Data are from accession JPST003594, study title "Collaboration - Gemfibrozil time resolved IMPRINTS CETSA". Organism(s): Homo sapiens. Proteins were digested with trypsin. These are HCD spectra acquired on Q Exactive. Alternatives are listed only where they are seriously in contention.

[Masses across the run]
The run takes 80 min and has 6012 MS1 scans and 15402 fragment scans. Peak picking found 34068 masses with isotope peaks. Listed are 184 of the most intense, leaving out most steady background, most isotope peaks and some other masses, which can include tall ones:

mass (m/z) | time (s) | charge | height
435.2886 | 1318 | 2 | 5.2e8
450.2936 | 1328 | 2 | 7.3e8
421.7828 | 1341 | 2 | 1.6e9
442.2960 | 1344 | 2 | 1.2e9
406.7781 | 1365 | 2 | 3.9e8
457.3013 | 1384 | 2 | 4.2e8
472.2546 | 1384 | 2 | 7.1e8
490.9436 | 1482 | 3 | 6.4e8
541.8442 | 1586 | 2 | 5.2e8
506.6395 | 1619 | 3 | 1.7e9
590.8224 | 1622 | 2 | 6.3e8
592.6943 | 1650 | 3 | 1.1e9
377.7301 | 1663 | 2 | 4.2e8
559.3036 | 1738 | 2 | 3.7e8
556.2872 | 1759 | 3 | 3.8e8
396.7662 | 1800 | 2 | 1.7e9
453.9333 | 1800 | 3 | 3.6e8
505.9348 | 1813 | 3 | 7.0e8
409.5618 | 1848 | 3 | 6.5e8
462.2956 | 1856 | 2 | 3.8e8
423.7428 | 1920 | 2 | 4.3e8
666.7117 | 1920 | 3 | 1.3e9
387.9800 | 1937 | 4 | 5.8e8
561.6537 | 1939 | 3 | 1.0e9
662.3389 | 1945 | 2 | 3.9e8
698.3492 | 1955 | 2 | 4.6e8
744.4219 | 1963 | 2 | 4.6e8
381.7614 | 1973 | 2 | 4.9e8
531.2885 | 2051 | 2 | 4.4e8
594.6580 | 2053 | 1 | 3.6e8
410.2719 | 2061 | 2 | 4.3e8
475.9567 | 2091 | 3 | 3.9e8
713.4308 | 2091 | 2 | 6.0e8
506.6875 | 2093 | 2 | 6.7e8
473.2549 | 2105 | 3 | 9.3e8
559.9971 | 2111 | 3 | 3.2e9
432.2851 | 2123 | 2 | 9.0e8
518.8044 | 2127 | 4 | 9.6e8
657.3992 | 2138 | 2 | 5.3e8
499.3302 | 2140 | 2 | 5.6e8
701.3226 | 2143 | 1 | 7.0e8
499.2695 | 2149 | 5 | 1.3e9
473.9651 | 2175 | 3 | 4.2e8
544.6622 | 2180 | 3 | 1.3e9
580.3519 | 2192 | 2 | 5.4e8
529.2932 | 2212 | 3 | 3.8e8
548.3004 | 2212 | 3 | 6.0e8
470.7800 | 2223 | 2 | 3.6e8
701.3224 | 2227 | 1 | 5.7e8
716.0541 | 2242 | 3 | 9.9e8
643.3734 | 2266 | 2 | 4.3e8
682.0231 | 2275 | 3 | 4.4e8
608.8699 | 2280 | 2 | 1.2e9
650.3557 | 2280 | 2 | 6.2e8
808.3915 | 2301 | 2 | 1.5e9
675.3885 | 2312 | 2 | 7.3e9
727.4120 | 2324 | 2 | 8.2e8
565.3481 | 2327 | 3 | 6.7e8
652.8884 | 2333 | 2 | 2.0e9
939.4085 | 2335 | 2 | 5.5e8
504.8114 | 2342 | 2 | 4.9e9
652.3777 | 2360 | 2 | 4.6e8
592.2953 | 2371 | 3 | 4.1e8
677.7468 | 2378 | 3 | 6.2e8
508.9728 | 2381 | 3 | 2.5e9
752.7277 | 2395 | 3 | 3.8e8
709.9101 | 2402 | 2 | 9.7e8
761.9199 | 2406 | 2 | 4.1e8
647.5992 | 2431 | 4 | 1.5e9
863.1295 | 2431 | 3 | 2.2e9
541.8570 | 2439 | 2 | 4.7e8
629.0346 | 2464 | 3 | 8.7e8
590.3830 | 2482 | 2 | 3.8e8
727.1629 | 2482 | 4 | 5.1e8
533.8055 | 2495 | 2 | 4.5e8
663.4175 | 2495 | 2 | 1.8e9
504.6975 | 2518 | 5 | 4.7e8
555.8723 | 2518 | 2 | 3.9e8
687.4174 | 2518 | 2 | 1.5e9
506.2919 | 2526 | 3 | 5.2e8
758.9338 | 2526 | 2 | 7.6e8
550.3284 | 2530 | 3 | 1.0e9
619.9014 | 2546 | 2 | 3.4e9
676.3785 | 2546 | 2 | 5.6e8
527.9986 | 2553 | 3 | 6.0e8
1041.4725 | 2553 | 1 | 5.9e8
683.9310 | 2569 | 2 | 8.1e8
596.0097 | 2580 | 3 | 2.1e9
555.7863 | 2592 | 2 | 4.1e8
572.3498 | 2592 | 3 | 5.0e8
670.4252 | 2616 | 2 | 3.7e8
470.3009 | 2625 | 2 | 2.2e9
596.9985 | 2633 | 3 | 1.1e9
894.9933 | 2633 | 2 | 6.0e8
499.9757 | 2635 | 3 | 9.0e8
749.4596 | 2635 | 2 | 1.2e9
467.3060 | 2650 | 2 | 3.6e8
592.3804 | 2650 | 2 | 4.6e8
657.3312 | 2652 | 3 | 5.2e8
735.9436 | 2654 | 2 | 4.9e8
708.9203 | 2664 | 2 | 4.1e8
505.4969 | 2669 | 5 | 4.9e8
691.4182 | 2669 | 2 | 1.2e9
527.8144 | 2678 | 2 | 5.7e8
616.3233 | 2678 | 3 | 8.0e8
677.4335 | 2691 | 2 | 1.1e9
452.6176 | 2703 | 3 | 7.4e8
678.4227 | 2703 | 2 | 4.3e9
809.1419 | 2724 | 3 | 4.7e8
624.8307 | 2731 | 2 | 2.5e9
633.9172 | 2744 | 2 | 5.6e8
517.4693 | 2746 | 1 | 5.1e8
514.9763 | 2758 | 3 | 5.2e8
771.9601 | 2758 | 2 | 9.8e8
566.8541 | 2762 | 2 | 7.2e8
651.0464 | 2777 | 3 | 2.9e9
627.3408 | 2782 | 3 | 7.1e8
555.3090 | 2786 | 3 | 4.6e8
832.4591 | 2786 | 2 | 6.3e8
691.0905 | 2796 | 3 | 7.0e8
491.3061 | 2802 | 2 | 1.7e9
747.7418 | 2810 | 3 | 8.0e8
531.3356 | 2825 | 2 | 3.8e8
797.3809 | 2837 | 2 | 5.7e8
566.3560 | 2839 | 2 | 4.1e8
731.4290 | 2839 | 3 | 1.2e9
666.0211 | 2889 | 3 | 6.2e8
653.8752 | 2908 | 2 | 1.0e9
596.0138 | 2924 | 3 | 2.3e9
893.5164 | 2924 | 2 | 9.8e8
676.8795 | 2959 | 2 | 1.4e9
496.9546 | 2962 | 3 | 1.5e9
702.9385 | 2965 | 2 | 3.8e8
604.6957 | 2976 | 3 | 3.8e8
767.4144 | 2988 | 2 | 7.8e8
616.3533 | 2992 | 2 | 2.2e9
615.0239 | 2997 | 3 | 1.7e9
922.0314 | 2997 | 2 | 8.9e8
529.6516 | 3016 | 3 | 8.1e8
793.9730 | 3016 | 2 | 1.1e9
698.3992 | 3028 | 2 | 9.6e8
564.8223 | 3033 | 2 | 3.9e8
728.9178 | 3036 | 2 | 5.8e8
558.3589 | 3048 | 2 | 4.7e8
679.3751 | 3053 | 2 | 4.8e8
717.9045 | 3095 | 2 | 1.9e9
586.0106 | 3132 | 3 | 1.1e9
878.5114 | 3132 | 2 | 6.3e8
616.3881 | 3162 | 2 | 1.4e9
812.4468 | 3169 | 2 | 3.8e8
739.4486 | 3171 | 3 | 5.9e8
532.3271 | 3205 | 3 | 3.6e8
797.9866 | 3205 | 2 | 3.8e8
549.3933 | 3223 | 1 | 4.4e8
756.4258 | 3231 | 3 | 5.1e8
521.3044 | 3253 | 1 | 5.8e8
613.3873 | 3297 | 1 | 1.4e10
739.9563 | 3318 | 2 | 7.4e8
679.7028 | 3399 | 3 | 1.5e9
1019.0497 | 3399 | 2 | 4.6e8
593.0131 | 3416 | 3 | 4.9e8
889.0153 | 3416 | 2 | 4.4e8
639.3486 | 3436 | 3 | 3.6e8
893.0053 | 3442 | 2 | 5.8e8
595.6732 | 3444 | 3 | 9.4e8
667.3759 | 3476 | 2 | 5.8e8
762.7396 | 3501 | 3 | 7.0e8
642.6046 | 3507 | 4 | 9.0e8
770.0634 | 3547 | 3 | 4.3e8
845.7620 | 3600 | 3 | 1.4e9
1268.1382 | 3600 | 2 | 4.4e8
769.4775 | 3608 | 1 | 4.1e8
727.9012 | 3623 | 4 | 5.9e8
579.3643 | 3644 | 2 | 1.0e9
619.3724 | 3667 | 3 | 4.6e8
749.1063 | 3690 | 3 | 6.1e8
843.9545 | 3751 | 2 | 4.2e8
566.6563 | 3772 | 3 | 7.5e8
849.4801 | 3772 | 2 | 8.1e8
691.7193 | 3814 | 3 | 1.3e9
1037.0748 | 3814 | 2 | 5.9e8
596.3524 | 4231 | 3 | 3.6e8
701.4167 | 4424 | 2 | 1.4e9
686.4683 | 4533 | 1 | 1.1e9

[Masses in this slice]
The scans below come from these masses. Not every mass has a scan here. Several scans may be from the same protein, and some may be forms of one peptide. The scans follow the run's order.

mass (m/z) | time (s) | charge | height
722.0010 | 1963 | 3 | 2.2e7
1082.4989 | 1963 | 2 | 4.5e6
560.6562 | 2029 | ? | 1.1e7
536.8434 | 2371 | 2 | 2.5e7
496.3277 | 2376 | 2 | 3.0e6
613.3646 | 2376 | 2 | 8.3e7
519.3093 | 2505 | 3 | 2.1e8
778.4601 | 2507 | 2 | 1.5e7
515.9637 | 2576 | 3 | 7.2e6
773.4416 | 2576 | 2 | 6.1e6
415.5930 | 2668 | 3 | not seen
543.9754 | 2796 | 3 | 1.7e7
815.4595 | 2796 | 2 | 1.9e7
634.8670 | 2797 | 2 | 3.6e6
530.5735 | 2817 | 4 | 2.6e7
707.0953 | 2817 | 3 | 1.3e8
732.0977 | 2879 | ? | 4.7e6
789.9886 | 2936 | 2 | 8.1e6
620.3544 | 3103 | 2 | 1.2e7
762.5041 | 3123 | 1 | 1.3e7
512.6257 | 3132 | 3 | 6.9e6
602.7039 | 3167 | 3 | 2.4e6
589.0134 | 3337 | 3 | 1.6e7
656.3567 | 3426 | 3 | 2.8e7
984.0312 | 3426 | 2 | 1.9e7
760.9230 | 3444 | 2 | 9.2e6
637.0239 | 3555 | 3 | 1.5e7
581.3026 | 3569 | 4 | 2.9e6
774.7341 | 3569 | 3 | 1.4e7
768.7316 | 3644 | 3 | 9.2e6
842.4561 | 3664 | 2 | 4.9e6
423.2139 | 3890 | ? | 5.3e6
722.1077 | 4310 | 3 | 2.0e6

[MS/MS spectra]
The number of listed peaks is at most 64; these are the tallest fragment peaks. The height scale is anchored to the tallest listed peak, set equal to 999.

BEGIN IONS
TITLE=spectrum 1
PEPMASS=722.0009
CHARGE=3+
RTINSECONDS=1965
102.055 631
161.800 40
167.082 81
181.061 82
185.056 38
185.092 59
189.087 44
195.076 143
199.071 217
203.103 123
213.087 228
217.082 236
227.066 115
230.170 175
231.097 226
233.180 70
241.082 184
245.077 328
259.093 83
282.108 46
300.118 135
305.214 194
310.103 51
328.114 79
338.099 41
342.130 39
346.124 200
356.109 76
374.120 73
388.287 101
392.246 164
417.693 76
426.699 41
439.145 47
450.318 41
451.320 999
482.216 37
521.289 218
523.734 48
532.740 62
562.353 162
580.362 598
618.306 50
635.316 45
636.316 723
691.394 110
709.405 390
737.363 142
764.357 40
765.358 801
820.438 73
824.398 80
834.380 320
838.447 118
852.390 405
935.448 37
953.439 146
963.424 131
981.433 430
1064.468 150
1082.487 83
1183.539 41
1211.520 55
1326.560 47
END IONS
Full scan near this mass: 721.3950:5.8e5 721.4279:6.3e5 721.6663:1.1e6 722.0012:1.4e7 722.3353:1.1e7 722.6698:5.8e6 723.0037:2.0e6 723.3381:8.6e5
Fragment ions: 102.055 (imm E), 189.087 (internal-ES-CO), 199.071 (internal-ES-H2O), 203.103 (internal-ET-CO), 213.087 (internal-ET-H2O), 217.082 (internal-ES), 227.066 (internal-ED-H2O), 231.097 (internal-ET), 241.082 (internal-EE-H2O), 245.077 (internal-ED), 259.093 (internal-EE), 305.214 (intact tag), 328.114 (internal-ESE-H2O), 346.124 (internal-ESE), 356.109 (internal-EDE-H2O), 374.120 (internal-EDE), 392.246 (b1), 451.320 (y1), 521.289 (b2), 562.353 (y2-H2O), 580.362 (y2), 618.306 (b3-H2O), 636.316 (b3), 691.394 (y3-H2O), 709.405 (y3), 737.363 (a4), 765.358 (b4), 820.438 (y4-H2O), 824.398 (a5), 834.380 (b5-H2O), 838.447 (y4), 852.390 (b5), 953.439 (a6), 963.424 (b6-H2O), 981.433 (b6), 1064.468 (b7-H2O), 1082.487 (b7), 1211.520 (b8), 1326.560 (b9)
Call: (tmtpro)-SEDESETEDEEEK(tmtpro)
Confidence in the match: firm, 99%
Other contenders: nothing close

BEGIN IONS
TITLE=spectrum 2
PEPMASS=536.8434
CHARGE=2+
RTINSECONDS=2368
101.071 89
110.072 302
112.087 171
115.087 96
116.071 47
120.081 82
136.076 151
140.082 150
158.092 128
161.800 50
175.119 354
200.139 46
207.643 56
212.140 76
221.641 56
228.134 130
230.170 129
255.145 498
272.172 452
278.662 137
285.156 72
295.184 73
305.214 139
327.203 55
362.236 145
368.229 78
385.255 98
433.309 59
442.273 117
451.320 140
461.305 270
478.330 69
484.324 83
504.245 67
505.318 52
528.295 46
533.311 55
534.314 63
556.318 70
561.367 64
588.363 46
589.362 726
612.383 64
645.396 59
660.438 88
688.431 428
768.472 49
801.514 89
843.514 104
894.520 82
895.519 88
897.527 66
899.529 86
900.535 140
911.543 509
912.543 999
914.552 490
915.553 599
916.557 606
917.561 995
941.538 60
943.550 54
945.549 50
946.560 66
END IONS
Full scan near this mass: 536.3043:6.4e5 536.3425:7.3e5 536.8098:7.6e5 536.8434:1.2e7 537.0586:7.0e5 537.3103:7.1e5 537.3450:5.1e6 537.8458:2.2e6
Fragment ions: 101.071 (imm Q), 112.087 (imm R-NH3), 158.092 (y1-NH3), 175.119 (y1), 255.145 (y2-NH3), 272.172 (y2), 305.214 (intact tag), 327.203 (internal-VQV), 362.236 (b1), 368.229 (y3-NH3), 385.255 (y3), 433.309 (a2), 461.305 (b2), 484.324 (y4), 561.367 (a3), 589.362 (b3), 612.383 (y5), 660.438 (a4), 688.431 (b4), 801.514 (b5)
Call: (tmtpro)-GVQVLPR
Confidence in the match: firm, 99%
Other contenders: nothing close

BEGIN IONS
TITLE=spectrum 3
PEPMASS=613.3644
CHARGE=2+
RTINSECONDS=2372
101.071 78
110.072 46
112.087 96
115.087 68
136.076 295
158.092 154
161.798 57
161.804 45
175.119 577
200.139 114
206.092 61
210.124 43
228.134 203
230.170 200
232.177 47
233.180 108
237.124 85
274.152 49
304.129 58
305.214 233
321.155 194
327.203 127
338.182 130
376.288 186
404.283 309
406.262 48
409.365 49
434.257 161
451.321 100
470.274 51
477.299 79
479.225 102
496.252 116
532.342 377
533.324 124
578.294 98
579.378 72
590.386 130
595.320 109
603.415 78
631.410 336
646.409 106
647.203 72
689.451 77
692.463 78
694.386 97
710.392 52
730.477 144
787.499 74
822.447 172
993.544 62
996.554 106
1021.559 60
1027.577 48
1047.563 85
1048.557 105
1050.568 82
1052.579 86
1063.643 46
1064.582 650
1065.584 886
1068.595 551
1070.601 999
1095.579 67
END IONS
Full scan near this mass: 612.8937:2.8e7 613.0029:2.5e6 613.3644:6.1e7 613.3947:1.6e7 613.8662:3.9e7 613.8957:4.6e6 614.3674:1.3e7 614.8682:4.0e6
Fragment ions: 101.071 (imm Q), 112.087 (imm R-NH3), 136.076 (imm Y), 158.092 (y1-NH3), 175.119 (y1), 305.214 (intact tag), 321.155 (y2-NH3), 327.203 (internal-QVV), 338.182 (y2), 376.288 (a1), 404.283 (b1), 479.225 (y4-NH3), 496.252 (y4), 532.342 (b2), 578.294 (y5-NH3), 595.320 (y5), 603.415 (a3), 631.410 (b3), 694.386 (y6), 730.477 (b4), 787.499 (b5), 822.447 (y7)
Call: (tmtpro)-VQVVGTYR
Confidence in the match: firm, 99%
Other contenders: nothing close

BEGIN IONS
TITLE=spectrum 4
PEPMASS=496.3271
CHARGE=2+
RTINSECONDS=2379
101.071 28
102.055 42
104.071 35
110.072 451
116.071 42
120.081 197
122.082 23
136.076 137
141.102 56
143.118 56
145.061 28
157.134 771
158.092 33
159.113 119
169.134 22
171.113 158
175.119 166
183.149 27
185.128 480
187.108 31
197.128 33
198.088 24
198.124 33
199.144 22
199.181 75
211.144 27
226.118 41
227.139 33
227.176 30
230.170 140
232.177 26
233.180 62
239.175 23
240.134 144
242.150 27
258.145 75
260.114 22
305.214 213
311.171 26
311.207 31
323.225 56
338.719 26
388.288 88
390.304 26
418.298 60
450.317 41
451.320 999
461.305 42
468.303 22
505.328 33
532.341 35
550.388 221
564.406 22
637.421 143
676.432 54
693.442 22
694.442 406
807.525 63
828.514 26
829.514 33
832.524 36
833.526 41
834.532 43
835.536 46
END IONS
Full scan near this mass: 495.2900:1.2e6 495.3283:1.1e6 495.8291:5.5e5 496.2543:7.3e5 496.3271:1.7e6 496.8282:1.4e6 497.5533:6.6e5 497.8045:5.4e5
Fragment ions: 143.118 (internal-LG-CO), 145.061 (internal-GS), 157.134 (a2), 159.113 (internal-SV-CO), 171.113 (internal-LG), 185.128 (b2), 187.108 (internal-SV), 199.181 (internal-LL-CO), 227.176 (internal-LL), 240.134 (internal-LGS-H2O), 258.145 (internal-LGS), 305.214 (intact tag), 338.719 (y4-H2O 2+), 451.320 (y1), 550.388 (y2), 637.421 (y3), 676.432 (y4-H2O), 694.442 (y4), 807.525 (y5)
Call: ALLGSVK(tmtpro)
Confidence in the match: firm, 98%
Other contenders: nothing close

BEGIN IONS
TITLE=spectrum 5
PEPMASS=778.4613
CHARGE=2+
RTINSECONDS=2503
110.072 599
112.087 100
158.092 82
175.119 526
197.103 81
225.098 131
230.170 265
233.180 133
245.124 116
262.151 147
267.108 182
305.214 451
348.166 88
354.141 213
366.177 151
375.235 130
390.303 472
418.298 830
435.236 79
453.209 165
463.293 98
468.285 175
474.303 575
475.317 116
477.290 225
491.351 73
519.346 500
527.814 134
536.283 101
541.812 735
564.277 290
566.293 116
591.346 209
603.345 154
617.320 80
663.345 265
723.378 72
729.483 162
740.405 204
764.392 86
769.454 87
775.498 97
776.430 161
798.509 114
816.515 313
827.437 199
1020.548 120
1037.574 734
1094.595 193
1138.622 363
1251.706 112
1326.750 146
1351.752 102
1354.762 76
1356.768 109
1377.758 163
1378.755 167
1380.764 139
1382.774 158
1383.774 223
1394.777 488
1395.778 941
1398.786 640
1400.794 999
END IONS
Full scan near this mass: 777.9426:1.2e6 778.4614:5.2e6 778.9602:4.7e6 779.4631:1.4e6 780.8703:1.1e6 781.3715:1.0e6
Fragment ions: 110.072 (imm H), 112.087 (imm R-NH3), 158.092 (y1-NH3), 175.119 (y1), 197.103 (internal-SH-CO), 225.098 (internal-SH), 245.124 (y2-NH3), 262.151 (y2), 267.108 (internal-HE), 305.214 (intact tag), 348.166 (internal-HEV-H2O), 354.141 (internal-SHE), 366.177 (internal-HEV), 375.235 (y3), 390.303 (a1), 418.298 (b1), 435.236 (internal-PLSH), 453.209 (internal-SHEV), 468.285 (b6-H2O 2+), 474.303 (y4), 477.290 (b6 2+), 491.351 (a2), 519.346 (b2), 541.812 (b7 2+), 564.277 (internal-PLSHE), 591.346 (b8 2+), 603.345 (y5), 663.345 (internal-PLSHEV), 723.378 (y6-NH3), 729.483 (b4), 740.405 (y6), 769.454 (parent-H2O 2+), 798.509 (b5-H2O), 816.515 (b5), 827.437 (y7), 1020.548 (y9-NH3), 1037.574 (y9), 1138.622 (y10)
Call: (tmtpro)-LTPLSHEVISR
Confidence in the match: firm, 99%
Other contenders: nothing close

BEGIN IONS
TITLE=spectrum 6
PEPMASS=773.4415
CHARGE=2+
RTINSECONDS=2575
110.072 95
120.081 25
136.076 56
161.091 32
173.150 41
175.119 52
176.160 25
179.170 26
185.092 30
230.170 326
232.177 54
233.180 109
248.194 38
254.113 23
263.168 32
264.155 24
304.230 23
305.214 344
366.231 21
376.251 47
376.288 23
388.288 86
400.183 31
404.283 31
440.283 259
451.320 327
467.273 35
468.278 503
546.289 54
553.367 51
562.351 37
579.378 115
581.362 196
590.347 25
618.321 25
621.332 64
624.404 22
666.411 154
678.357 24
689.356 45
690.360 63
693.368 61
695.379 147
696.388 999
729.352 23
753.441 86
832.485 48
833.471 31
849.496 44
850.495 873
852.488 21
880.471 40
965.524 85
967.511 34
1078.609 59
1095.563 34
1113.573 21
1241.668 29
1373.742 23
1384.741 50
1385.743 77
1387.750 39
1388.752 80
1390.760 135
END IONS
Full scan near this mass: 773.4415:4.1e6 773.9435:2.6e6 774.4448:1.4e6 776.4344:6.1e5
Fragment ions: 136.076 (imm Y), 185.092 (internal-PS), 305.214 (intact tag), 400.183 (internal-PSSQ), 440.283 (a1), 451.320 (y1), 468.278 (b1), 553.367 (a2), 562.351 (y2-NH3), 579.378 (y2), 581.362 (b2), 666.411 (y3), 696.388 (b3), 753.441 (y4), 832.485 (y5-H2O), 833.471 (y5-NH3), 850.495 (y5), 880.471 (b5), 965.524 (y6), 967.511 (b6), 1078.609 (y7), 1095.563 (b7)
Call: (tmtpro)-YLDPSSQK(tmtpro)
Confidence in the match: firm, 99%
Other contenders: nothing close

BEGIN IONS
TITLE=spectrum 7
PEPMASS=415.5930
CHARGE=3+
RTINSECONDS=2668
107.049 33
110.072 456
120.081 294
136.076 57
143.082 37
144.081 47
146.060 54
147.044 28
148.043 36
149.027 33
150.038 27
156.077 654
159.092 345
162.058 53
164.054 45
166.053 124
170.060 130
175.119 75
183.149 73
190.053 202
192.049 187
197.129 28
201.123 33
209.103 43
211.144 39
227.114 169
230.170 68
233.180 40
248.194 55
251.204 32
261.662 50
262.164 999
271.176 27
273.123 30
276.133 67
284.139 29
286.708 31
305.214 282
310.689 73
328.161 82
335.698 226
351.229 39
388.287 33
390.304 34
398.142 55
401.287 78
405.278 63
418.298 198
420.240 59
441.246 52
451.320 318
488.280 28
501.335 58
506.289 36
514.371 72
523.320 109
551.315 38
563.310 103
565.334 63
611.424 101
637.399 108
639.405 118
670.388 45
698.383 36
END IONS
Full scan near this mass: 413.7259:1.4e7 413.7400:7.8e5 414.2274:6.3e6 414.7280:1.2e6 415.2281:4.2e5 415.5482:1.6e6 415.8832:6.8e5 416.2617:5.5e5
Fragment ions: 175.119 (y1), 271.176 (y2-NH3), 305.214 (intact tag), 401.287 (y3), 488.280 (b3-H2O), 506.289 (b3), 514.371 (y4), 563.310 (b4), 611.424 (y5)
Call: (tmtpro)-GGSGAPILLR
Confidence in the match: good, 90%
Other contenders: nothing close

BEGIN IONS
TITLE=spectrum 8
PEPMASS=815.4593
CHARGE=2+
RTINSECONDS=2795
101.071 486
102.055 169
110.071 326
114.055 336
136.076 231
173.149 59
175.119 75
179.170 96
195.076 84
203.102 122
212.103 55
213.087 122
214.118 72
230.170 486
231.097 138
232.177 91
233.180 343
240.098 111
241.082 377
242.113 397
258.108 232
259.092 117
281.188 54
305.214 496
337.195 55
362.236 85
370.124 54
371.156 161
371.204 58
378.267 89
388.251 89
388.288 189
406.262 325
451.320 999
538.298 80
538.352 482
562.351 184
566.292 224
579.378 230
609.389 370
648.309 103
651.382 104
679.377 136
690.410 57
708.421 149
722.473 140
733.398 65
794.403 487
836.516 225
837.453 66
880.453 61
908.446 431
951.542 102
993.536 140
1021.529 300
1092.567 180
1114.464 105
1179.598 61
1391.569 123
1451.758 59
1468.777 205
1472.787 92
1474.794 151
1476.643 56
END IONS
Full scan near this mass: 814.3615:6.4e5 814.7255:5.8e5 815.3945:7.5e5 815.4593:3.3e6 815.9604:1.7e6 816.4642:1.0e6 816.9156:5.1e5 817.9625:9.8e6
Fragment ions: 305.214 (intact tag), 378.267 (a1), 406.262 (b1), 451.320 (y1), 538.298 (a2), 538.352 (y2), 566.292 (b2), 609.389 (y3), 651.382 (a3), 679.377 (b3), 722.473 (y4), 794.403 (b4), 836.516 (y5), 880.453 (a5), 908.446 (b5), 951.542 (y6), 993.536 (a6), 1021.529 (b6), 1092.567 (b7), 1179.598 (b8)
Call: (tmtpro)-TC(cam)LDNLASK(tmtpro)
Confidence in the match: firm, 99%
Other contenders: nothing close

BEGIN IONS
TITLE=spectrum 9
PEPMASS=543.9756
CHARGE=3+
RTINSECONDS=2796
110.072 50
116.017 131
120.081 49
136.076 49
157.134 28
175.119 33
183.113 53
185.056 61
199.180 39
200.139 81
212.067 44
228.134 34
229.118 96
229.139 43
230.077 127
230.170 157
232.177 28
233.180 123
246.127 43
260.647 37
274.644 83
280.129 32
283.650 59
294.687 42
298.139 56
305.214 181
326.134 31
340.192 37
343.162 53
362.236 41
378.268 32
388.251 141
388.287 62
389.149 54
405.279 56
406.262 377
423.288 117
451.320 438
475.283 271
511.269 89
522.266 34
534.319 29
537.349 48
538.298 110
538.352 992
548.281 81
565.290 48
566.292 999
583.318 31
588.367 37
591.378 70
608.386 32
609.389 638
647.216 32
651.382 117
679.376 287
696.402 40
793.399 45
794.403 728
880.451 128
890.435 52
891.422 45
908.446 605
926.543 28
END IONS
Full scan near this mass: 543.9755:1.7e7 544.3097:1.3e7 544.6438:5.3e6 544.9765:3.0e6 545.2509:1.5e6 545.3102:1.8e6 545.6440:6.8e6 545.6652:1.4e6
The same neutral mass as scan 8, in a different charge state and at about the same time. Shared peaks include scan 8's b1, b2, b3, b4, b5, y1, y2 and y3.
Fragment ions: 200.139 (internal-NL-CO), 228.134 (internal-NL), 229.118 (internal-LD), 230.077 (internal-DN), 305.214 (intact tag), 343.162 (internal-LDN), 378.268 (a1), 389.149 (internal-C(cam)LD), 406.262 (b1), 451.320 (y1), 538.298 (parent-NH3 3+), 538.352 (y2), 548.281 (b2-H2O), 566.292 (b2), 591.378 (y3-H2O), 609.389 (y3), 651.382 (a3), 679.376 (b3), 794.403 (b4), 880.451 (a5), 890.435 (b5-H2O), 891.422 (b5-NH3), 908.446 (b5)
Call: (tmtpro)-TC(cam)LDNLASK(tmtpro)
Confidence in the match: firm, 99%
Other contenders: nothing close

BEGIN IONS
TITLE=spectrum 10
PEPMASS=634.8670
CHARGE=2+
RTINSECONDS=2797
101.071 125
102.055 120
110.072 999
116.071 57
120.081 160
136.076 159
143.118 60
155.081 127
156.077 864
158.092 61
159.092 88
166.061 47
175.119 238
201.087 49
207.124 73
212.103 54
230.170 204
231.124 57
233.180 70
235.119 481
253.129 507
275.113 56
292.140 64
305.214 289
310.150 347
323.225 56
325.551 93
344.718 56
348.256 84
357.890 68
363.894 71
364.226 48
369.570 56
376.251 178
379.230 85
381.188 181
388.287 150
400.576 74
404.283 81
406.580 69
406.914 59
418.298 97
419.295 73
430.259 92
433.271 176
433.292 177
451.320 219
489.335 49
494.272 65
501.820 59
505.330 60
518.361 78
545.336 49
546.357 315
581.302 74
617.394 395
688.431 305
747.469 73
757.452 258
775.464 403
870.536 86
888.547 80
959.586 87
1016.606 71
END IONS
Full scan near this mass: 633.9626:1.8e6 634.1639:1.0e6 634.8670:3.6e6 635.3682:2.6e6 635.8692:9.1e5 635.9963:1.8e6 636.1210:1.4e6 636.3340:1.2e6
Fragment ions: 110.072 (imm H), 155.081 (internal-GP), 156.077 (y1), 235.119 (y2-H2O), 253.129 (y2), 292.140 (y3-H2O), 305.214 (intact tag), 310.150 (y3), 348.256 (a1), 376.251 (b1), 381.188 (y4), 433.271 (b2), 494.272 (y5), 518.361 (a3), 546.357 (b3), 581.302 (y6), 617.394 (b4), 688.431 (b5), 747.469 (a6), 757.452 (b6-H2O), 775.464 (b6), 870.536 (b7-H2O), 888.547 (b7), 959.586 (b8), 1016.606 (b9)
Call: (tmtpro)-AGLAASLAGPH
Confidence in the match: firm, 99%
Other contenders: nothing close

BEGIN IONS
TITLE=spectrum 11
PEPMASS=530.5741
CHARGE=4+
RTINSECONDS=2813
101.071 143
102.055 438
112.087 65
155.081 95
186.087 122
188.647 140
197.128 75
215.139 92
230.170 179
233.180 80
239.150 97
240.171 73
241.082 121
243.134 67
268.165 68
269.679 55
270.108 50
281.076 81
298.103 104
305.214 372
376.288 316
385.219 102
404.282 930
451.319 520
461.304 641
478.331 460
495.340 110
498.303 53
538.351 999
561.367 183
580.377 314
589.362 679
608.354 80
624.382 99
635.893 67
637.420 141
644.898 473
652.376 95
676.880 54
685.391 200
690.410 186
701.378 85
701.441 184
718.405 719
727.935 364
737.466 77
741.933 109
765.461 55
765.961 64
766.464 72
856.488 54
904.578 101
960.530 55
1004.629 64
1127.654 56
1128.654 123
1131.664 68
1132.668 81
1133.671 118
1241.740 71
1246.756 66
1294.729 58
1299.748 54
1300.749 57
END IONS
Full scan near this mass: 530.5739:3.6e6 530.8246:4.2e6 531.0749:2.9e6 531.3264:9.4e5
Fragment ions: 101.071 (imm Q), 102.055 (imm E), 112.087 (imm R-NH3), 155.081 (internal-PG), 186.087 (internal-GQ), 215.139 (internal-EI-CO), 243.134 (internal-EI), 268.165 (internal-PGI), 269.679 (y2 2+), 305.214 (intact tag), 376.288 (a1), 385.219 (internal-EVR), 404.282 (b1), 451.319 (y1), 461.304 (b2), 498.303 (internal-IEVR), 538.351 (y2), 561.367 (a3), 580.377 (y8 2+), 589.362 (b3), 608.354 (b8 2+), 635.893 (y9-H2O 2+), 637.420 (y3), 644.898 (y9 2+), 676.880 (b10-NH3 2+), 685.391 (b10 2+), 690.410 (a4), 701.378 (b4-NH3), 701.441 (y10 2+), 718.405 (b4), 741.933 (b11 2+), 765.961 (y11 2+), 766.464 (y11 2+ M+1), 904.578 (y6), 960.530 (b6)
Call: (tmtpro)-VGQEIEVRPGIVSK(tmtpro)
Confidence in the match: firm, 99%
Other contenders: nothing close

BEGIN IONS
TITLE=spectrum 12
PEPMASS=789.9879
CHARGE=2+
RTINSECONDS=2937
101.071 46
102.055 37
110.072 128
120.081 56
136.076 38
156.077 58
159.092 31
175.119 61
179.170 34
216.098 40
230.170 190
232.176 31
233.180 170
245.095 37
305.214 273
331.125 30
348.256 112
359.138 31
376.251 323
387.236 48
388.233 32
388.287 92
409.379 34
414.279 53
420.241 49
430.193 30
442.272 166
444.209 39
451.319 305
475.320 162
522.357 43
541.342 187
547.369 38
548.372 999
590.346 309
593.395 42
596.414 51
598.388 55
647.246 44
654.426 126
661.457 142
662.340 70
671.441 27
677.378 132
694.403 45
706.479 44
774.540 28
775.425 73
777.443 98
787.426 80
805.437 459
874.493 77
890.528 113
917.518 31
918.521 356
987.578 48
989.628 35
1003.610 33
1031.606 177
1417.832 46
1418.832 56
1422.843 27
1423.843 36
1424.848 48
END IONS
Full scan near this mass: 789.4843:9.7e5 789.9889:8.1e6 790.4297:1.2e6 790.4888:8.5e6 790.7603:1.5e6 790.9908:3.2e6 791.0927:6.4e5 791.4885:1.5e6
Fragment ions: 101.071 (imm Q), 216.098 (internal-SQ), 305.214 (intact tag), 331.125 (internal-DSQ), 348.256 (a1), 376.251 (b1), 430.193 (internal-VDSQ), 444.209 (internal-DSQI), 451.319 (y1), 475.320 (b2), 548.372 (y2), 590.346 (b3), 661.457 (y3), 677.378 (b4), 774.540 (y4), 777.443 (a5), 787.426 (b5-H2O), 805.437 (b5), 890.528 (a6), 918.521 (b6), 989.628 (y6), 1003.610 (a7), 1031.606 (b7)
Call: (tmtpro)-AVDSQILPK(tmtpro)
Confidence in the match: firm, 99%
Other contenders: nothing close

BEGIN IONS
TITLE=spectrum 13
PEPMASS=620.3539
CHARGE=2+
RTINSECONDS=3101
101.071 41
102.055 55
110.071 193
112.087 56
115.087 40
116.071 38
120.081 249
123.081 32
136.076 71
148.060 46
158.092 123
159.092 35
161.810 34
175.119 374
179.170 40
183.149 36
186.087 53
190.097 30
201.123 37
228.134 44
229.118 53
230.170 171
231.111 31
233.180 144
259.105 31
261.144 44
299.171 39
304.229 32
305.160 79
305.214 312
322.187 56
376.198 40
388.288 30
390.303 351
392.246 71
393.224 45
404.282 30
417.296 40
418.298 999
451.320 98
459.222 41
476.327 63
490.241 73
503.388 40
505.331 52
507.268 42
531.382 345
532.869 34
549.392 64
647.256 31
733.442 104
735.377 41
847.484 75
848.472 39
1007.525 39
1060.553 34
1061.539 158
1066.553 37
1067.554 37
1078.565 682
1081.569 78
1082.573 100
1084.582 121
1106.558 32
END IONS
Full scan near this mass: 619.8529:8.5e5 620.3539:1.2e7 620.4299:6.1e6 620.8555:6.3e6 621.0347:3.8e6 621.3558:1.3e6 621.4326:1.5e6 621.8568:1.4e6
Fragment ions: 112.087 (imm R-NH3), 120.081 (imm F), 158.092 (y1-NH3), 175.119 (y1), 299.171 (internal-INA), 305.160 (y2-NH3), 305.214 (intact tag), 322.187 (y2), 376.198 (y3-NH3), 392.246 (b1), 393.224 (y3), 490.241 (y4-NH3), 505.331 (b2), 507.268 (y4), 733.442 (b4), 735.377 (y6), 847.484 (b5)
Call: (tmtpro)-SLDINAFR
Confidence in the match: firm, 99%
Other contenders: nothing close

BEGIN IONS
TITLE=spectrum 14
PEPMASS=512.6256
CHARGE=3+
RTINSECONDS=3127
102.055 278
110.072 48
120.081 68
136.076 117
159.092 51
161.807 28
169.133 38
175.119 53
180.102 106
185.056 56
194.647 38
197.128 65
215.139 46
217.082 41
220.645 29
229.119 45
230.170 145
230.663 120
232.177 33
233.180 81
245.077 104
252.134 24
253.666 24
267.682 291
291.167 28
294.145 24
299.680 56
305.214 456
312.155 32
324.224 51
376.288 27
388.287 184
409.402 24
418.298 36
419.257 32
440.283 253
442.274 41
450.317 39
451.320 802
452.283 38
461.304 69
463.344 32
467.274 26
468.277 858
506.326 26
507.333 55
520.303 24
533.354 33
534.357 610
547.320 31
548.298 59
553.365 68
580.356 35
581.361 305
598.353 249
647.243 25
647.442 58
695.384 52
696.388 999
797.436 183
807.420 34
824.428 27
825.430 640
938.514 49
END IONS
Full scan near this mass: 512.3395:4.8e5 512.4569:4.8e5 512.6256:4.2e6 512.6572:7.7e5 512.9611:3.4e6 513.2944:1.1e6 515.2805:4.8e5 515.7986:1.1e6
Fragment ions: 102.055 (imm E), 136.076 (imm Y), 217.082 (internal-DE-CO), 229.119 (internal-LD), 245.077 (internal-DE), 267.682 (y2-CH4SO 2+), 291.167 (y2-NH3 2+), 299.680 (y2 2+), 305.214 (intact tag), 440.283 (a1), 451.320 (y1), 468.277 (b1), 534.357 (y2-CH4SO), 553.365 (a2), 581.361 (b2), 598.353 (y2), 647.442 (y3-CH4SO), 696.388 (b3), 797.436 (a4), 807.420 (b4-H2O), 825.430 (b4), 938.514 (b5)
Call: (tmtpro)-YLDELM(ox)K(tmtpro)
Confidence in the match: firm, 99%
Other contenders: nothing close

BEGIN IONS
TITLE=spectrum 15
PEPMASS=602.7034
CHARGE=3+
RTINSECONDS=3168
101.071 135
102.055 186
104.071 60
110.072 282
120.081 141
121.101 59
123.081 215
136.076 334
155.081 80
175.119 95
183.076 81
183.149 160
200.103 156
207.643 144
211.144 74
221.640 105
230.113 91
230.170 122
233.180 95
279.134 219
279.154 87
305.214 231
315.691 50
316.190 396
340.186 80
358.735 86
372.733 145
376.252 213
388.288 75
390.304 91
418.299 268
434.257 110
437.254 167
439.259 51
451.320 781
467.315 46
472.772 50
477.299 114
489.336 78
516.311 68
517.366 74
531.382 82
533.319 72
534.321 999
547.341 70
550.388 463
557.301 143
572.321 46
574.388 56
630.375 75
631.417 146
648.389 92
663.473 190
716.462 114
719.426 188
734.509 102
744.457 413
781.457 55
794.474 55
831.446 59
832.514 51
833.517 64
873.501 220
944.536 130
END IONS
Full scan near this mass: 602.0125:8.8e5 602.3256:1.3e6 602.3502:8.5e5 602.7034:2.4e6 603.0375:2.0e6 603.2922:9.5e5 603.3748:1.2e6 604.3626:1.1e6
Fragment ions: 101.071 (imm Q), 102.055 (imm E), 305.214 (intact tag), 340.186 (internal-PLE), 376.252 (b1), 451.320 (y1), 477.299 (b2), 516.311 (b3-H2O), 534.321 (b3), 550.388 (y2), 663.473 (y3), 716.462 (a5), 734.509 (y4), 744.457 (b5), 873.501 (b6), 944.536 (b7)
Call: (tmtpro)-ATGPLEAQALVK(tmtpro)
Confidence in the match: firm, 99%
Other contenders: nothing close

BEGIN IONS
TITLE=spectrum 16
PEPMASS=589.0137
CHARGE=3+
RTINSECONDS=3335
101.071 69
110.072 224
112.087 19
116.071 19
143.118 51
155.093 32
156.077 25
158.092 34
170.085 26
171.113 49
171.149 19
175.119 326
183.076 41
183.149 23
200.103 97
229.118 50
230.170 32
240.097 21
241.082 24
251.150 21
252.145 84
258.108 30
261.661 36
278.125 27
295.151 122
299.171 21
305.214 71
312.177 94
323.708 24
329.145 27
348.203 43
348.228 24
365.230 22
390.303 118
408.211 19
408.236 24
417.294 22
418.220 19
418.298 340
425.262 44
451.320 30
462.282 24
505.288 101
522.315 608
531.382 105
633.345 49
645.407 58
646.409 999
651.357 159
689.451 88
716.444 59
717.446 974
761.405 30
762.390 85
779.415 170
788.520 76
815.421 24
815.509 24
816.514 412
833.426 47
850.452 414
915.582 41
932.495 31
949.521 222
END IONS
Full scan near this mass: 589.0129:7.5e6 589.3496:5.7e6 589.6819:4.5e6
Fragment ions: 101.071 (imm Q), 110.072 (imm H), 112.087 (imm R-NH3), 143.118 (internal-AV-CO), 158.092 (y1-NH3), 171.113 (internal-AV), 175.119 (y1), 200.103 (internal-AQ), 229.118 (internal-LD), 240.097 (internal-QE-H2O), 251.150 (internal-LH), 258.108 (internal-QE), 261.661 (y4 2+), 295.151 (y2-NH3), 299.171 (internal-VAQ), 305.214 (intact tag), 312.177 (y2), 329.145 (internal-AQE), 348.203 (internal-PLH), 390.303 (a1), 408.236 (y3-NH3), 418.298 (b1), 425.262 (y3), 505.288 (y4-NH3), 522.315 (y4), 531.382 (b2), 633.345 (y5-H2O), 646.409 (b3), 651.357 (y5), 689.451 (a4), 717.446 (b4), 761.405 (y6-H2O), 762.390 (y6-NH3), 779.415 (y6), 788.520 (a5), 816.514 (b5), 833.426 (y7-NH3), 850.452 (y7), 915.582 (b6), 932.495 (y8-NH3), 949.521 (y8)
Call: (tmtpro)-ILDAVVAQEPLHR
Confidence in the match: firm, 99%
Other contenders: nothing close

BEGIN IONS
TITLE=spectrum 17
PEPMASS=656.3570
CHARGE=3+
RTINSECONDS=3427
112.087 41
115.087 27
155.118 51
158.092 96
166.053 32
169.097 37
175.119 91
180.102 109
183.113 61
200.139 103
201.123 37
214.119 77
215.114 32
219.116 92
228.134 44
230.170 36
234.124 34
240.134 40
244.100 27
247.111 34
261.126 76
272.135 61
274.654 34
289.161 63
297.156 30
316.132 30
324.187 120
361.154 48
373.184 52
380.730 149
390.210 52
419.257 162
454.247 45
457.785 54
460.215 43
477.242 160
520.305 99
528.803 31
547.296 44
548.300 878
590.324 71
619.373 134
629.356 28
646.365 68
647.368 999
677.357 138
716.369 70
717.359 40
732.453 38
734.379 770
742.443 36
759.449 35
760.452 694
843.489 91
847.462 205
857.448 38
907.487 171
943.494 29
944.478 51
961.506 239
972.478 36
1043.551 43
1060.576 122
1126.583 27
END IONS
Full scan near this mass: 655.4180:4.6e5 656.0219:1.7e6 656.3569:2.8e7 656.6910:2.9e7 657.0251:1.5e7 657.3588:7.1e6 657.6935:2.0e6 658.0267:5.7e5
Fragment ions: 112.087 (imm R-NH3), 158.092 (y1-NH3), 175.119 (y1), 183.113 (internal-SL-H2O), 200.139 (internal-NI-CO), 201.123 (internal-SL), 214.119 (internal-VN), 215.114 (y2-NH3), 219.116 (internal-M(ox)V-CO), 228.134 (internal-NI), 247.111 (internal-M(ox)V), 261.126 (internal-LM(ox)), 272.135 (y3-NH3), 289.161 (y3), 361.154 (internal-M(ox)VN), 373.184 (y4-NH3), 390.210 (y4), 419.257 (b1), 460.215 (y5-NH3), 477.242 (y5), 520.305 (a2), 548.300 (b2), 590.324 (y6), 619.373 (a3), 629.356 (b3-H2O), 647.368 (b3), 677.357 (y7), 716.369 (y8-H2O), 732.453 (a4), 734.379 (y8), 742.443 (b4-H2O), 760.452 (b4), 843.489 (b5-CH4SO), 847.462 (y9), 907.487 (b5), 943.494 (y10-H2O), 944.478 (y10-NH3), 961.506 (y10), 1043.551 (y11-NH3), 1060.576 (y11)
Call: (tmtpro)-NEVLM(ox)VNIGSLSTGGR
Confidence in the match: firm, 99%
Other contenders: nothing close

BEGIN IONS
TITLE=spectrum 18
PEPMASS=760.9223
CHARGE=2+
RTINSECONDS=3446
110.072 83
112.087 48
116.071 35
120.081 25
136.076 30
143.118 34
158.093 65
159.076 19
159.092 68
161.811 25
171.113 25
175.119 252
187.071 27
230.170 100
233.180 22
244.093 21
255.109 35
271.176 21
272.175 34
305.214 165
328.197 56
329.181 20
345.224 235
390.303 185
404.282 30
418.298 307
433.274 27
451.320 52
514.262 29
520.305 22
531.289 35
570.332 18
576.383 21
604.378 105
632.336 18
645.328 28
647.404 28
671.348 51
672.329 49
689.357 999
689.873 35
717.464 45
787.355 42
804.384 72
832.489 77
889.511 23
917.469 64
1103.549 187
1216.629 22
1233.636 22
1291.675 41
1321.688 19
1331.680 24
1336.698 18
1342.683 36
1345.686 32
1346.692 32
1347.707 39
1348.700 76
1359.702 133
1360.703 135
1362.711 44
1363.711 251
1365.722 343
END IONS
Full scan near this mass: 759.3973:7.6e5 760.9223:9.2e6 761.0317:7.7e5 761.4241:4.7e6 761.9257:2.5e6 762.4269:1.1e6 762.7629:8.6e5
Fragment ions: 112.087 (imm R-NH3), 143.118 (internal-GL-CO), 158.093 (y1-NH3), 159.076 (internal-GT), 159.092 (imm W), 171.113 (internal-GL), 175.119 (y1), 187.071 (internal-GE), 244.093 (internal-GEG), 271.176 (y2-NH3), 305.214 (intact tag), 328.197 (y3-NH3), 345.224 (y3), 390.303 (a1), 418.298 (b1), 514.262 (y5-NH3), 531.289 (y5), 576.383 (a2), 604.378 (b2), 632.336 (y6), 671.348 (y7-H2O), 672.329 (y7-NH3), 689.357 (y7), 717.464 (b3), 787.355 (y8-NH3), 804.384 (y8), 832.489 (b4), 889.511 (b5), 917.469 (y9), 1103.549 (y10), 1233.636 (b9)
Call: (tmtpro)-IWIDGTGEGLR
Confidence in the match: firm, 99%
Other contenders: nothing close

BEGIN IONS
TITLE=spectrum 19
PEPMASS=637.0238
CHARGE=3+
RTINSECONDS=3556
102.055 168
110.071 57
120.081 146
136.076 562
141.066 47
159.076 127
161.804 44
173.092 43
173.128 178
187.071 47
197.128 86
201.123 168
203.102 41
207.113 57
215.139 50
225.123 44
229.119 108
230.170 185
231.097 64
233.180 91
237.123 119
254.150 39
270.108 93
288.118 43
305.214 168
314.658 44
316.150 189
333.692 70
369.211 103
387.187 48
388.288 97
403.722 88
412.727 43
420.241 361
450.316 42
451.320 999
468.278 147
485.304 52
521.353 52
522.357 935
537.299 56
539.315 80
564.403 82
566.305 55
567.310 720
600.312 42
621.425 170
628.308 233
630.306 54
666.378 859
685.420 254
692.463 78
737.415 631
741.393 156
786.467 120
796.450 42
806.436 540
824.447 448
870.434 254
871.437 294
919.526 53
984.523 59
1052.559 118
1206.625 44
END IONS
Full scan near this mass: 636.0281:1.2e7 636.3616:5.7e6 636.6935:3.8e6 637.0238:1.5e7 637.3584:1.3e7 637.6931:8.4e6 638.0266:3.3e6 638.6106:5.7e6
Fragment ions: 120.081 (imm F), 136.076 (imm Y), 141.066 (internal-AS-H2O), 159.076 (internal-AS), 173.092 (internal-AT), 173.128 (internal-SI-CO), 187.071 (internal-DA), 201.123 (internal-SI), 229.119 (internal-ID), 270.108 (internal-DAT-H2O), 288.118 (internal-DAT), 305.214 (intact tag), 316.150 (internal-SID), 387.187 (internal-ASID), 420.241 (b1), 451.320 (y1), 522.357 (y2), 539.315 (a2), 567.310 (b2), 666.378 (b3), 685.420 (y3), 737.415 (b4), 786.467 (y4), 796.450 (a5), 806.436 (b5-H2O), 824.447 (b5), 919.526 (b6-H2O), 1052.559 (b7), 1206.625 (b9-H2O)
Call: (tmtpro)-DFVASIDATYAK(tmtpro)
Confidence in the match: firm, 99%
Other contenders: nothing close

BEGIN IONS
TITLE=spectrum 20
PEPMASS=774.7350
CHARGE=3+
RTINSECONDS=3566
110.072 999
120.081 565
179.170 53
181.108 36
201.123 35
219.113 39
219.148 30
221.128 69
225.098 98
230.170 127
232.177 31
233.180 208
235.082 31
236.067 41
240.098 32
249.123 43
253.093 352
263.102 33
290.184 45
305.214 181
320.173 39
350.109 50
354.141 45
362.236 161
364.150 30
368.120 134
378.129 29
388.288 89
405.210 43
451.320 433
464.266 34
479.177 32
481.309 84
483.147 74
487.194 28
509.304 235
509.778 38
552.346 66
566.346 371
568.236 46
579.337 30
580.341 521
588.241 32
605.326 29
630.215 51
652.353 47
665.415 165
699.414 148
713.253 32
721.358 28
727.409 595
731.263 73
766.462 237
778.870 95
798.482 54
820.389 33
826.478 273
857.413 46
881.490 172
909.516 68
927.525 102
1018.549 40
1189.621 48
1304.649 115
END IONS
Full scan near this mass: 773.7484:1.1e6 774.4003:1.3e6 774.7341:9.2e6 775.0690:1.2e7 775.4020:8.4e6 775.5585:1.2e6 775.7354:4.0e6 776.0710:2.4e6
Fragment ions: 110.072 (imm H), 120.081 (imm F), 201.123 (internal-VT), 219.113 (internal-FA), 221.128 (internal-TF-CO), 225.098 (internal-DH-CO), 249.123 (internal-TF), 253.093 (internal-DH), 263.102 (internal-FD), 305.214 (intact tag), 354.141 (internal-HDT), 362.236 (b1), 364.150 (internal-TFD), 368.120 (internal-DDH), 378.129 (internal-FDD), 451.320 (y1), 479.177 (internal-TFDD), 481.309 (a2), 483.147 (internal-DDHD), 509.304 (b2), 509.778 (y6 2+), 552.346 (a3), 566.346 (y2), 580.341 (b3), 665.415 (y3), 699.414 (a4), 721.358 (b10 2+), 727.409 (b4), 766.462 (y4), 778.870 (b11 2+), 798.482 (a5), 820.389 (b12-H2O 2+), 826.478 (b5), 881.490 (y5), 909.516 (b6-H2O), 927.525 (b6), 1018.549 (y6), 1189.621 (b8), 1304.649 (b9)
Call: (tmtpro)-GFAFVTFDDHDTVDK(tmtpro)
Confidence in the match: firm, 99%
Other contenders: nothing close

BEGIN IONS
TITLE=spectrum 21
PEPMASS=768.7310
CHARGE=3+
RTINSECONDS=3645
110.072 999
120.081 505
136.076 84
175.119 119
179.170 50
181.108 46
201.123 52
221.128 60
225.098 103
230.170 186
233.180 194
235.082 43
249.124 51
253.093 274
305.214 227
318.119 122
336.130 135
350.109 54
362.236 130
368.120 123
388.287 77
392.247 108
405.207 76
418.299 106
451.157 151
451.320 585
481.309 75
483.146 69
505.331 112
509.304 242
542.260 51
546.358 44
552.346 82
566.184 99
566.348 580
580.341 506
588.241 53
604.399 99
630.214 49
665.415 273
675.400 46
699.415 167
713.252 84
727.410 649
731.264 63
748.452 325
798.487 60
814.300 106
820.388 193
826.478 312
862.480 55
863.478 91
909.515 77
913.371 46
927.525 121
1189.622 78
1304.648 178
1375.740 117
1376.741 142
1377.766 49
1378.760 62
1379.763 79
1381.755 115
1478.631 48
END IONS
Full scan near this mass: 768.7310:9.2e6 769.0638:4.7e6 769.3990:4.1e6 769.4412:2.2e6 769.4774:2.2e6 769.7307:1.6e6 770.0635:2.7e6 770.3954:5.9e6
Relative to scan 20, this peptide measures about 18.01 Da lighter. Recurring here: scan 20's b4, b5, b6, b8, b9, y1, y2 and y3. Moved by the same mass: that scan's y4 to 748.452, y5 to 863.478.
Fragment ions: 110.072 (imm H), 120.081 (imm F), 201.123 (internal-VT), 221.128 (internal-TF-CO), 225.098 (internal-DH-CO), 249.124 (internal-TF), 253.093 (internal-DH), 305.214 (intact tag), 318.119 (internal-HDT(-h2o)-H2O), 336.130 (internal-HDT(-h2o)), 362.236 (b1), 368.120 (internal-DDH), 451.157 (internal-DHDT(-h2o)), 451.320 (y1), 481.309 (a2), 483.146 (internal-DDHD), 509.304 (b2), 552.346 (a3), 566.348 (y2), 580.341 (b3), 665.415 (y3), 699.415 (a4), 727.410 (b4), 748.452 (y4), 798.487 (a5), 820.388 (b12 2+), 826.478 (b5), 863.478 (y5), 909.515 (b6-H2O), 927.525 (b6), 1189.622 (b8), 1304.648 (b9)
Call: (tmtpro)-GFAFVTFDDHDT(-h2o)VDK(tmtpro)
Confidence in the match: good, 90%
Other contenders: nothing close

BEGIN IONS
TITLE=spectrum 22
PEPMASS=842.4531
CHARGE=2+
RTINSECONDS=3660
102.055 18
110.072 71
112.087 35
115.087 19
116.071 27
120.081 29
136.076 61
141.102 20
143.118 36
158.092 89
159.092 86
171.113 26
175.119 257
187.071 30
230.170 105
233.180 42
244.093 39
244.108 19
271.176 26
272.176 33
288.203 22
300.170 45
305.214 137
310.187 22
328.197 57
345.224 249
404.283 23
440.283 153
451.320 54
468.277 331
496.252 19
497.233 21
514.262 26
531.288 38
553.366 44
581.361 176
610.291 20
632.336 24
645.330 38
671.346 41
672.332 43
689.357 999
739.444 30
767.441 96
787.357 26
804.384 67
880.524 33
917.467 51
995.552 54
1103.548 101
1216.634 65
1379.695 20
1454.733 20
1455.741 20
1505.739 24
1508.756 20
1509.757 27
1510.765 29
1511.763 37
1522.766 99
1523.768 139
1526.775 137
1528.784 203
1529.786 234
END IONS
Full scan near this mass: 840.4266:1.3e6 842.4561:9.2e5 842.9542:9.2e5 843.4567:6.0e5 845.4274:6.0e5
Against scan 18, the neutral mass is about 163.06 Da heavier. The peaks in common include scan 18's y1, y3, y5, y6, y7, y8, y9 and y10. Shifted by that mass: scan 18's b1 to 581.361 (b2 here), b2 to 767.441 (b3 here), b3 to 880.524 (b4 here), b4 to 995.552 (b5 here).
Fragment ions: 102.055 (imm E), 112.087 (imm R-NH3), 136.076 (imm Y), 143.118 (internal-GL-CO), 158.092 (y1-NH3), 159.092 (imm W), 171.113 (internal-GL), 175.119 (y1), 187.071 (internal-GE), 244.093 (internal-GEG), 271.176 (y2-NH3), 272.176 (internal-IW-CO), 288.203 (y2), 300.170 (internal-IW), 305.214 (intact tag), 328.197 (y3-NH3), 345.224 (y3), 440.283 (a1), 468.277 (b1), 514.262 (y5-NH3), 531.288 (y5), 553.366 (a2), 581.361 (b2), 632.336 (y6), 671.346 (y7-H2O), 672.332 (y7-NH3), 689.357 (y7), 739.444 (a3), 767.441 (b3), 787.357 (y8-NH3), 804.384 (y8), 880.524 (b4), 917.467 (y9), 995.552 (b5), 1103.548 (y10), 1216.634 (y11)
Call: (tmtpro)-YIWIDGTGEGLR
Confidence in the match: firm, 99%
Other contenders: nothing close

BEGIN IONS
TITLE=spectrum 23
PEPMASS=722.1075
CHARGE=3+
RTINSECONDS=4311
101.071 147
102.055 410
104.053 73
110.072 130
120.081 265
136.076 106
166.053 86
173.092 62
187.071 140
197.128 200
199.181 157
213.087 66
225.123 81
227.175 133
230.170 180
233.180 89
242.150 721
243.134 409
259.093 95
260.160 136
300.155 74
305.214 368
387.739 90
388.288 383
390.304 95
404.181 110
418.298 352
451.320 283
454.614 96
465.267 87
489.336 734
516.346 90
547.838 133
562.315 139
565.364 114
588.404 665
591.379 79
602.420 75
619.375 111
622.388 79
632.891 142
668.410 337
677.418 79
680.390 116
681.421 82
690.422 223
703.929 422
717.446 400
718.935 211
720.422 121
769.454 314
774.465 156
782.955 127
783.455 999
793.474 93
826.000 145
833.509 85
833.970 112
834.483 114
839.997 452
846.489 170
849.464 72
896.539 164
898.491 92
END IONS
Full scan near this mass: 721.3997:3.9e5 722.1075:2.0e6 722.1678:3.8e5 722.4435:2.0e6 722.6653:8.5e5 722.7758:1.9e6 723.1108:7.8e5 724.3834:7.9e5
Fragment ions: 101.071 (imm Q), 102.055 (imm E), 187.071 (internal-GE), 199.181 (internal-LL-CO), 227.175 (internal-LL), 242.150 (y2-H2O), 243.134 (y2-NH3), 259.093 (internal-EE), 260.160 (y2), 300.155 (internal-AVE), 305.214 (intact tag), 390.304 (a1), 418.298 (b1), 489.336 (b2), 588.404 (b3), 591.379 (internal-TK(tmtpro)G), 619.375 (internal-K(tmtpro)GE), 681.421 (b7-H2O 2+), 690.422 (b7 2+), 717.446 (b4), 718.935 (b8 2+), 720.422 (internal-ETK(tmtpro)G), 783.455 (b9 2+), 839.997 (b10 2+), 846.489 (b5), 896.539 (b11 2+)
Call: (tmtpro)-LAVEETK(tmtpro)GELLLQL
Confidence in the match: firm, 99%
Other contenders: nothing close

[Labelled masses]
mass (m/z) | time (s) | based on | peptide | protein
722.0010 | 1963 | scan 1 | (tmtpro)-SEDESETEDEEEK(tmtpro) | MCM3
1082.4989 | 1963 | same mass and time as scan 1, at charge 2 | (tmtpro)-SEDESETEDEEEK(tmtpro) | MCM3
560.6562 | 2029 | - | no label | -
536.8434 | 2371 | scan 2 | (tmtpro)-GVQVLPR | GPHN
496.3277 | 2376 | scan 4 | ALLGSVK(tmtpro) | EFTUD2
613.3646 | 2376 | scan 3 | (tmtpro)-VQVVGTYR | MCM3
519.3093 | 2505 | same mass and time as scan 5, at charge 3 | (tmtpro)-LTPLSHEVISR | EIF2S3 (or a close relative)
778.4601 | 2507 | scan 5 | (tmtpro)-LTPLSHEVISR | EIF2S3 (or a close relative)
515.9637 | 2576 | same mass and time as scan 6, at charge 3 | (tmtpro)-YLDPSSQK(tmtpro) | NAA15
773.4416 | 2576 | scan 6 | (tmtpro)-YLDPSSQK(tmtpro) | NAA15
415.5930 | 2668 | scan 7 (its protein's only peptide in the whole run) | (tmtpro)-GGSGAPILLR | ETHE1 (rests on one peptide)
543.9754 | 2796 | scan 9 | (tmtpro)-TC(cam)LDNLASK(tmtpro) | IQGAP1
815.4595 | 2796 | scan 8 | (tmtpro)-TC(cam)LDNLASK(tmtpro) | IQGAP1
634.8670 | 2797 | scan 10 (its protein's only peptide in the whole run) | (tmtpro)-AGLAASLAGPH | SOD3 (rests on one peptide)
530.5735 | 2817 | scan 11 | (tmtpro)-VGQEIEVRPGIVSK(tmtpro) | EIF2S3
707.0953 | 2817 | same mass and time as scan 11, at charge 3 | (tmtpro)-VGQEIEVRPGIVSK(tmtpro) | EIF2S3
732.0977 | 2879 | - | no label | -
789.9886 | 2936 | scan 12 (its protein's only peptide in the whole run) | (tmtpro)-AVDSQILPK(tmtpro) | RPL6 (rests on one peptide)
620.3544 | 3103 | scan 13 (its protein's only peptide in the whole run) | (tmtpro)-SLDINAFR | SMAP2 (rests on one peptide)
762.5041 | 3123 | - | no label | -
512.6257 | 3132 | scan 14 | (tmtpro)-YLDELM(ox)K(tmtpro) | IQGAP1
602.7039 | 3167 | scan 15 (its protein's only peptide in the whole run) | (tmtpro)-ATGPLEAQALVK(tmtpro) | TMED8 (rests on one peptide)
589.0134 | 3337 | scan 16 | (tmtpro)-ILDAVVAQEPLHR | EFTUD2
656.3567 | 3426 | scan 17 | (tmtpro)-NEVLM(ox)VNIGSLSTGGR | EIF2S3 (or a close relative)
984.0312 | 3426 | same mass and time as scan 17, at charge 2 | (tmtpro)-NEVLM(ox)VNIGSLSTGGR | EIF2S3 (or a close relative)
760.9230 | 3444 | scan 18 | (tmtpro)-IWIDGTGEGLR | GLUL
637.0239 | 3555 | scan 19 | (tmtpro)-DFVASIDATYAK(tmtpro) | MCM3
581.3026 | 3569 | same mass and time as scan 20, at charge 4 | (tmtpro)-GFAFVTFDDHDTVDK(tmtpro) | HNRNPA3
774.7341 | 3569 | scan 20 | (tmtpro)-GFAFVTFDDHDTVDK(tmtpro) | HNRNPA3
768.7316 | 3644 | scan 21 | (tmtpro)-GFAFVTFDDHDT(-h2o)VDK(tmtpro) | HNRNPA3
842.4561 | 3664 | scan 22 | (tmtpro)-YIWIDGTGEGLR | GLUL
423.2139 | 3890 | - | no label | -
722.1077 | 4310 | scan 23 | (tmtpro)-LAVEETK(tmtpro)GELLLQL | NAA15

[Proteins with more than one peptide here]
- Scans 1, 3 and 19: 3 peptides of DNA replication licensing factor MCM3 (MCM3, P25205). These scans cover residues 82-93, 235-242 and 668-680 of its 808 residues.
- Scans 4 and 16: 2 peptides of 116 kDa U5 small nuclear ribonucleoprotein component (EFTUD2, Q15029). These scans cover residues 757-763 and 791-803 of its 972 residues.
- Scans 5, 11 and 17: 3 peptides of Eukaryotic translation initiation factor 2 subunit 3 (EIF2S3, P41091). These scans cover residues 28-38, 290-303 and 401-416 of its 472 residues. 2 of the peptides could also come from a close relative.
- Scans 6 and 23: 2 peptides of N-alpha-acetyltransferase 15, NatA auxiliary subunit (NAA15, Q9BXJ9). These scans cover residues 224-237 and 774-781 of its 866 residues.
- Scans 8, 9 and 14: 2 peptides of Ras GTPase-activating-like protein IQGAP1 (IQGAP1, P46940). These scans cover residues 497-503 and 1533-1541 of its 1657 residues.
- Scans 18 and 22: 2 peptides of Glutamine synthetase (GLUL, P15104). These scans cover residues 30-41 of its 373 residues.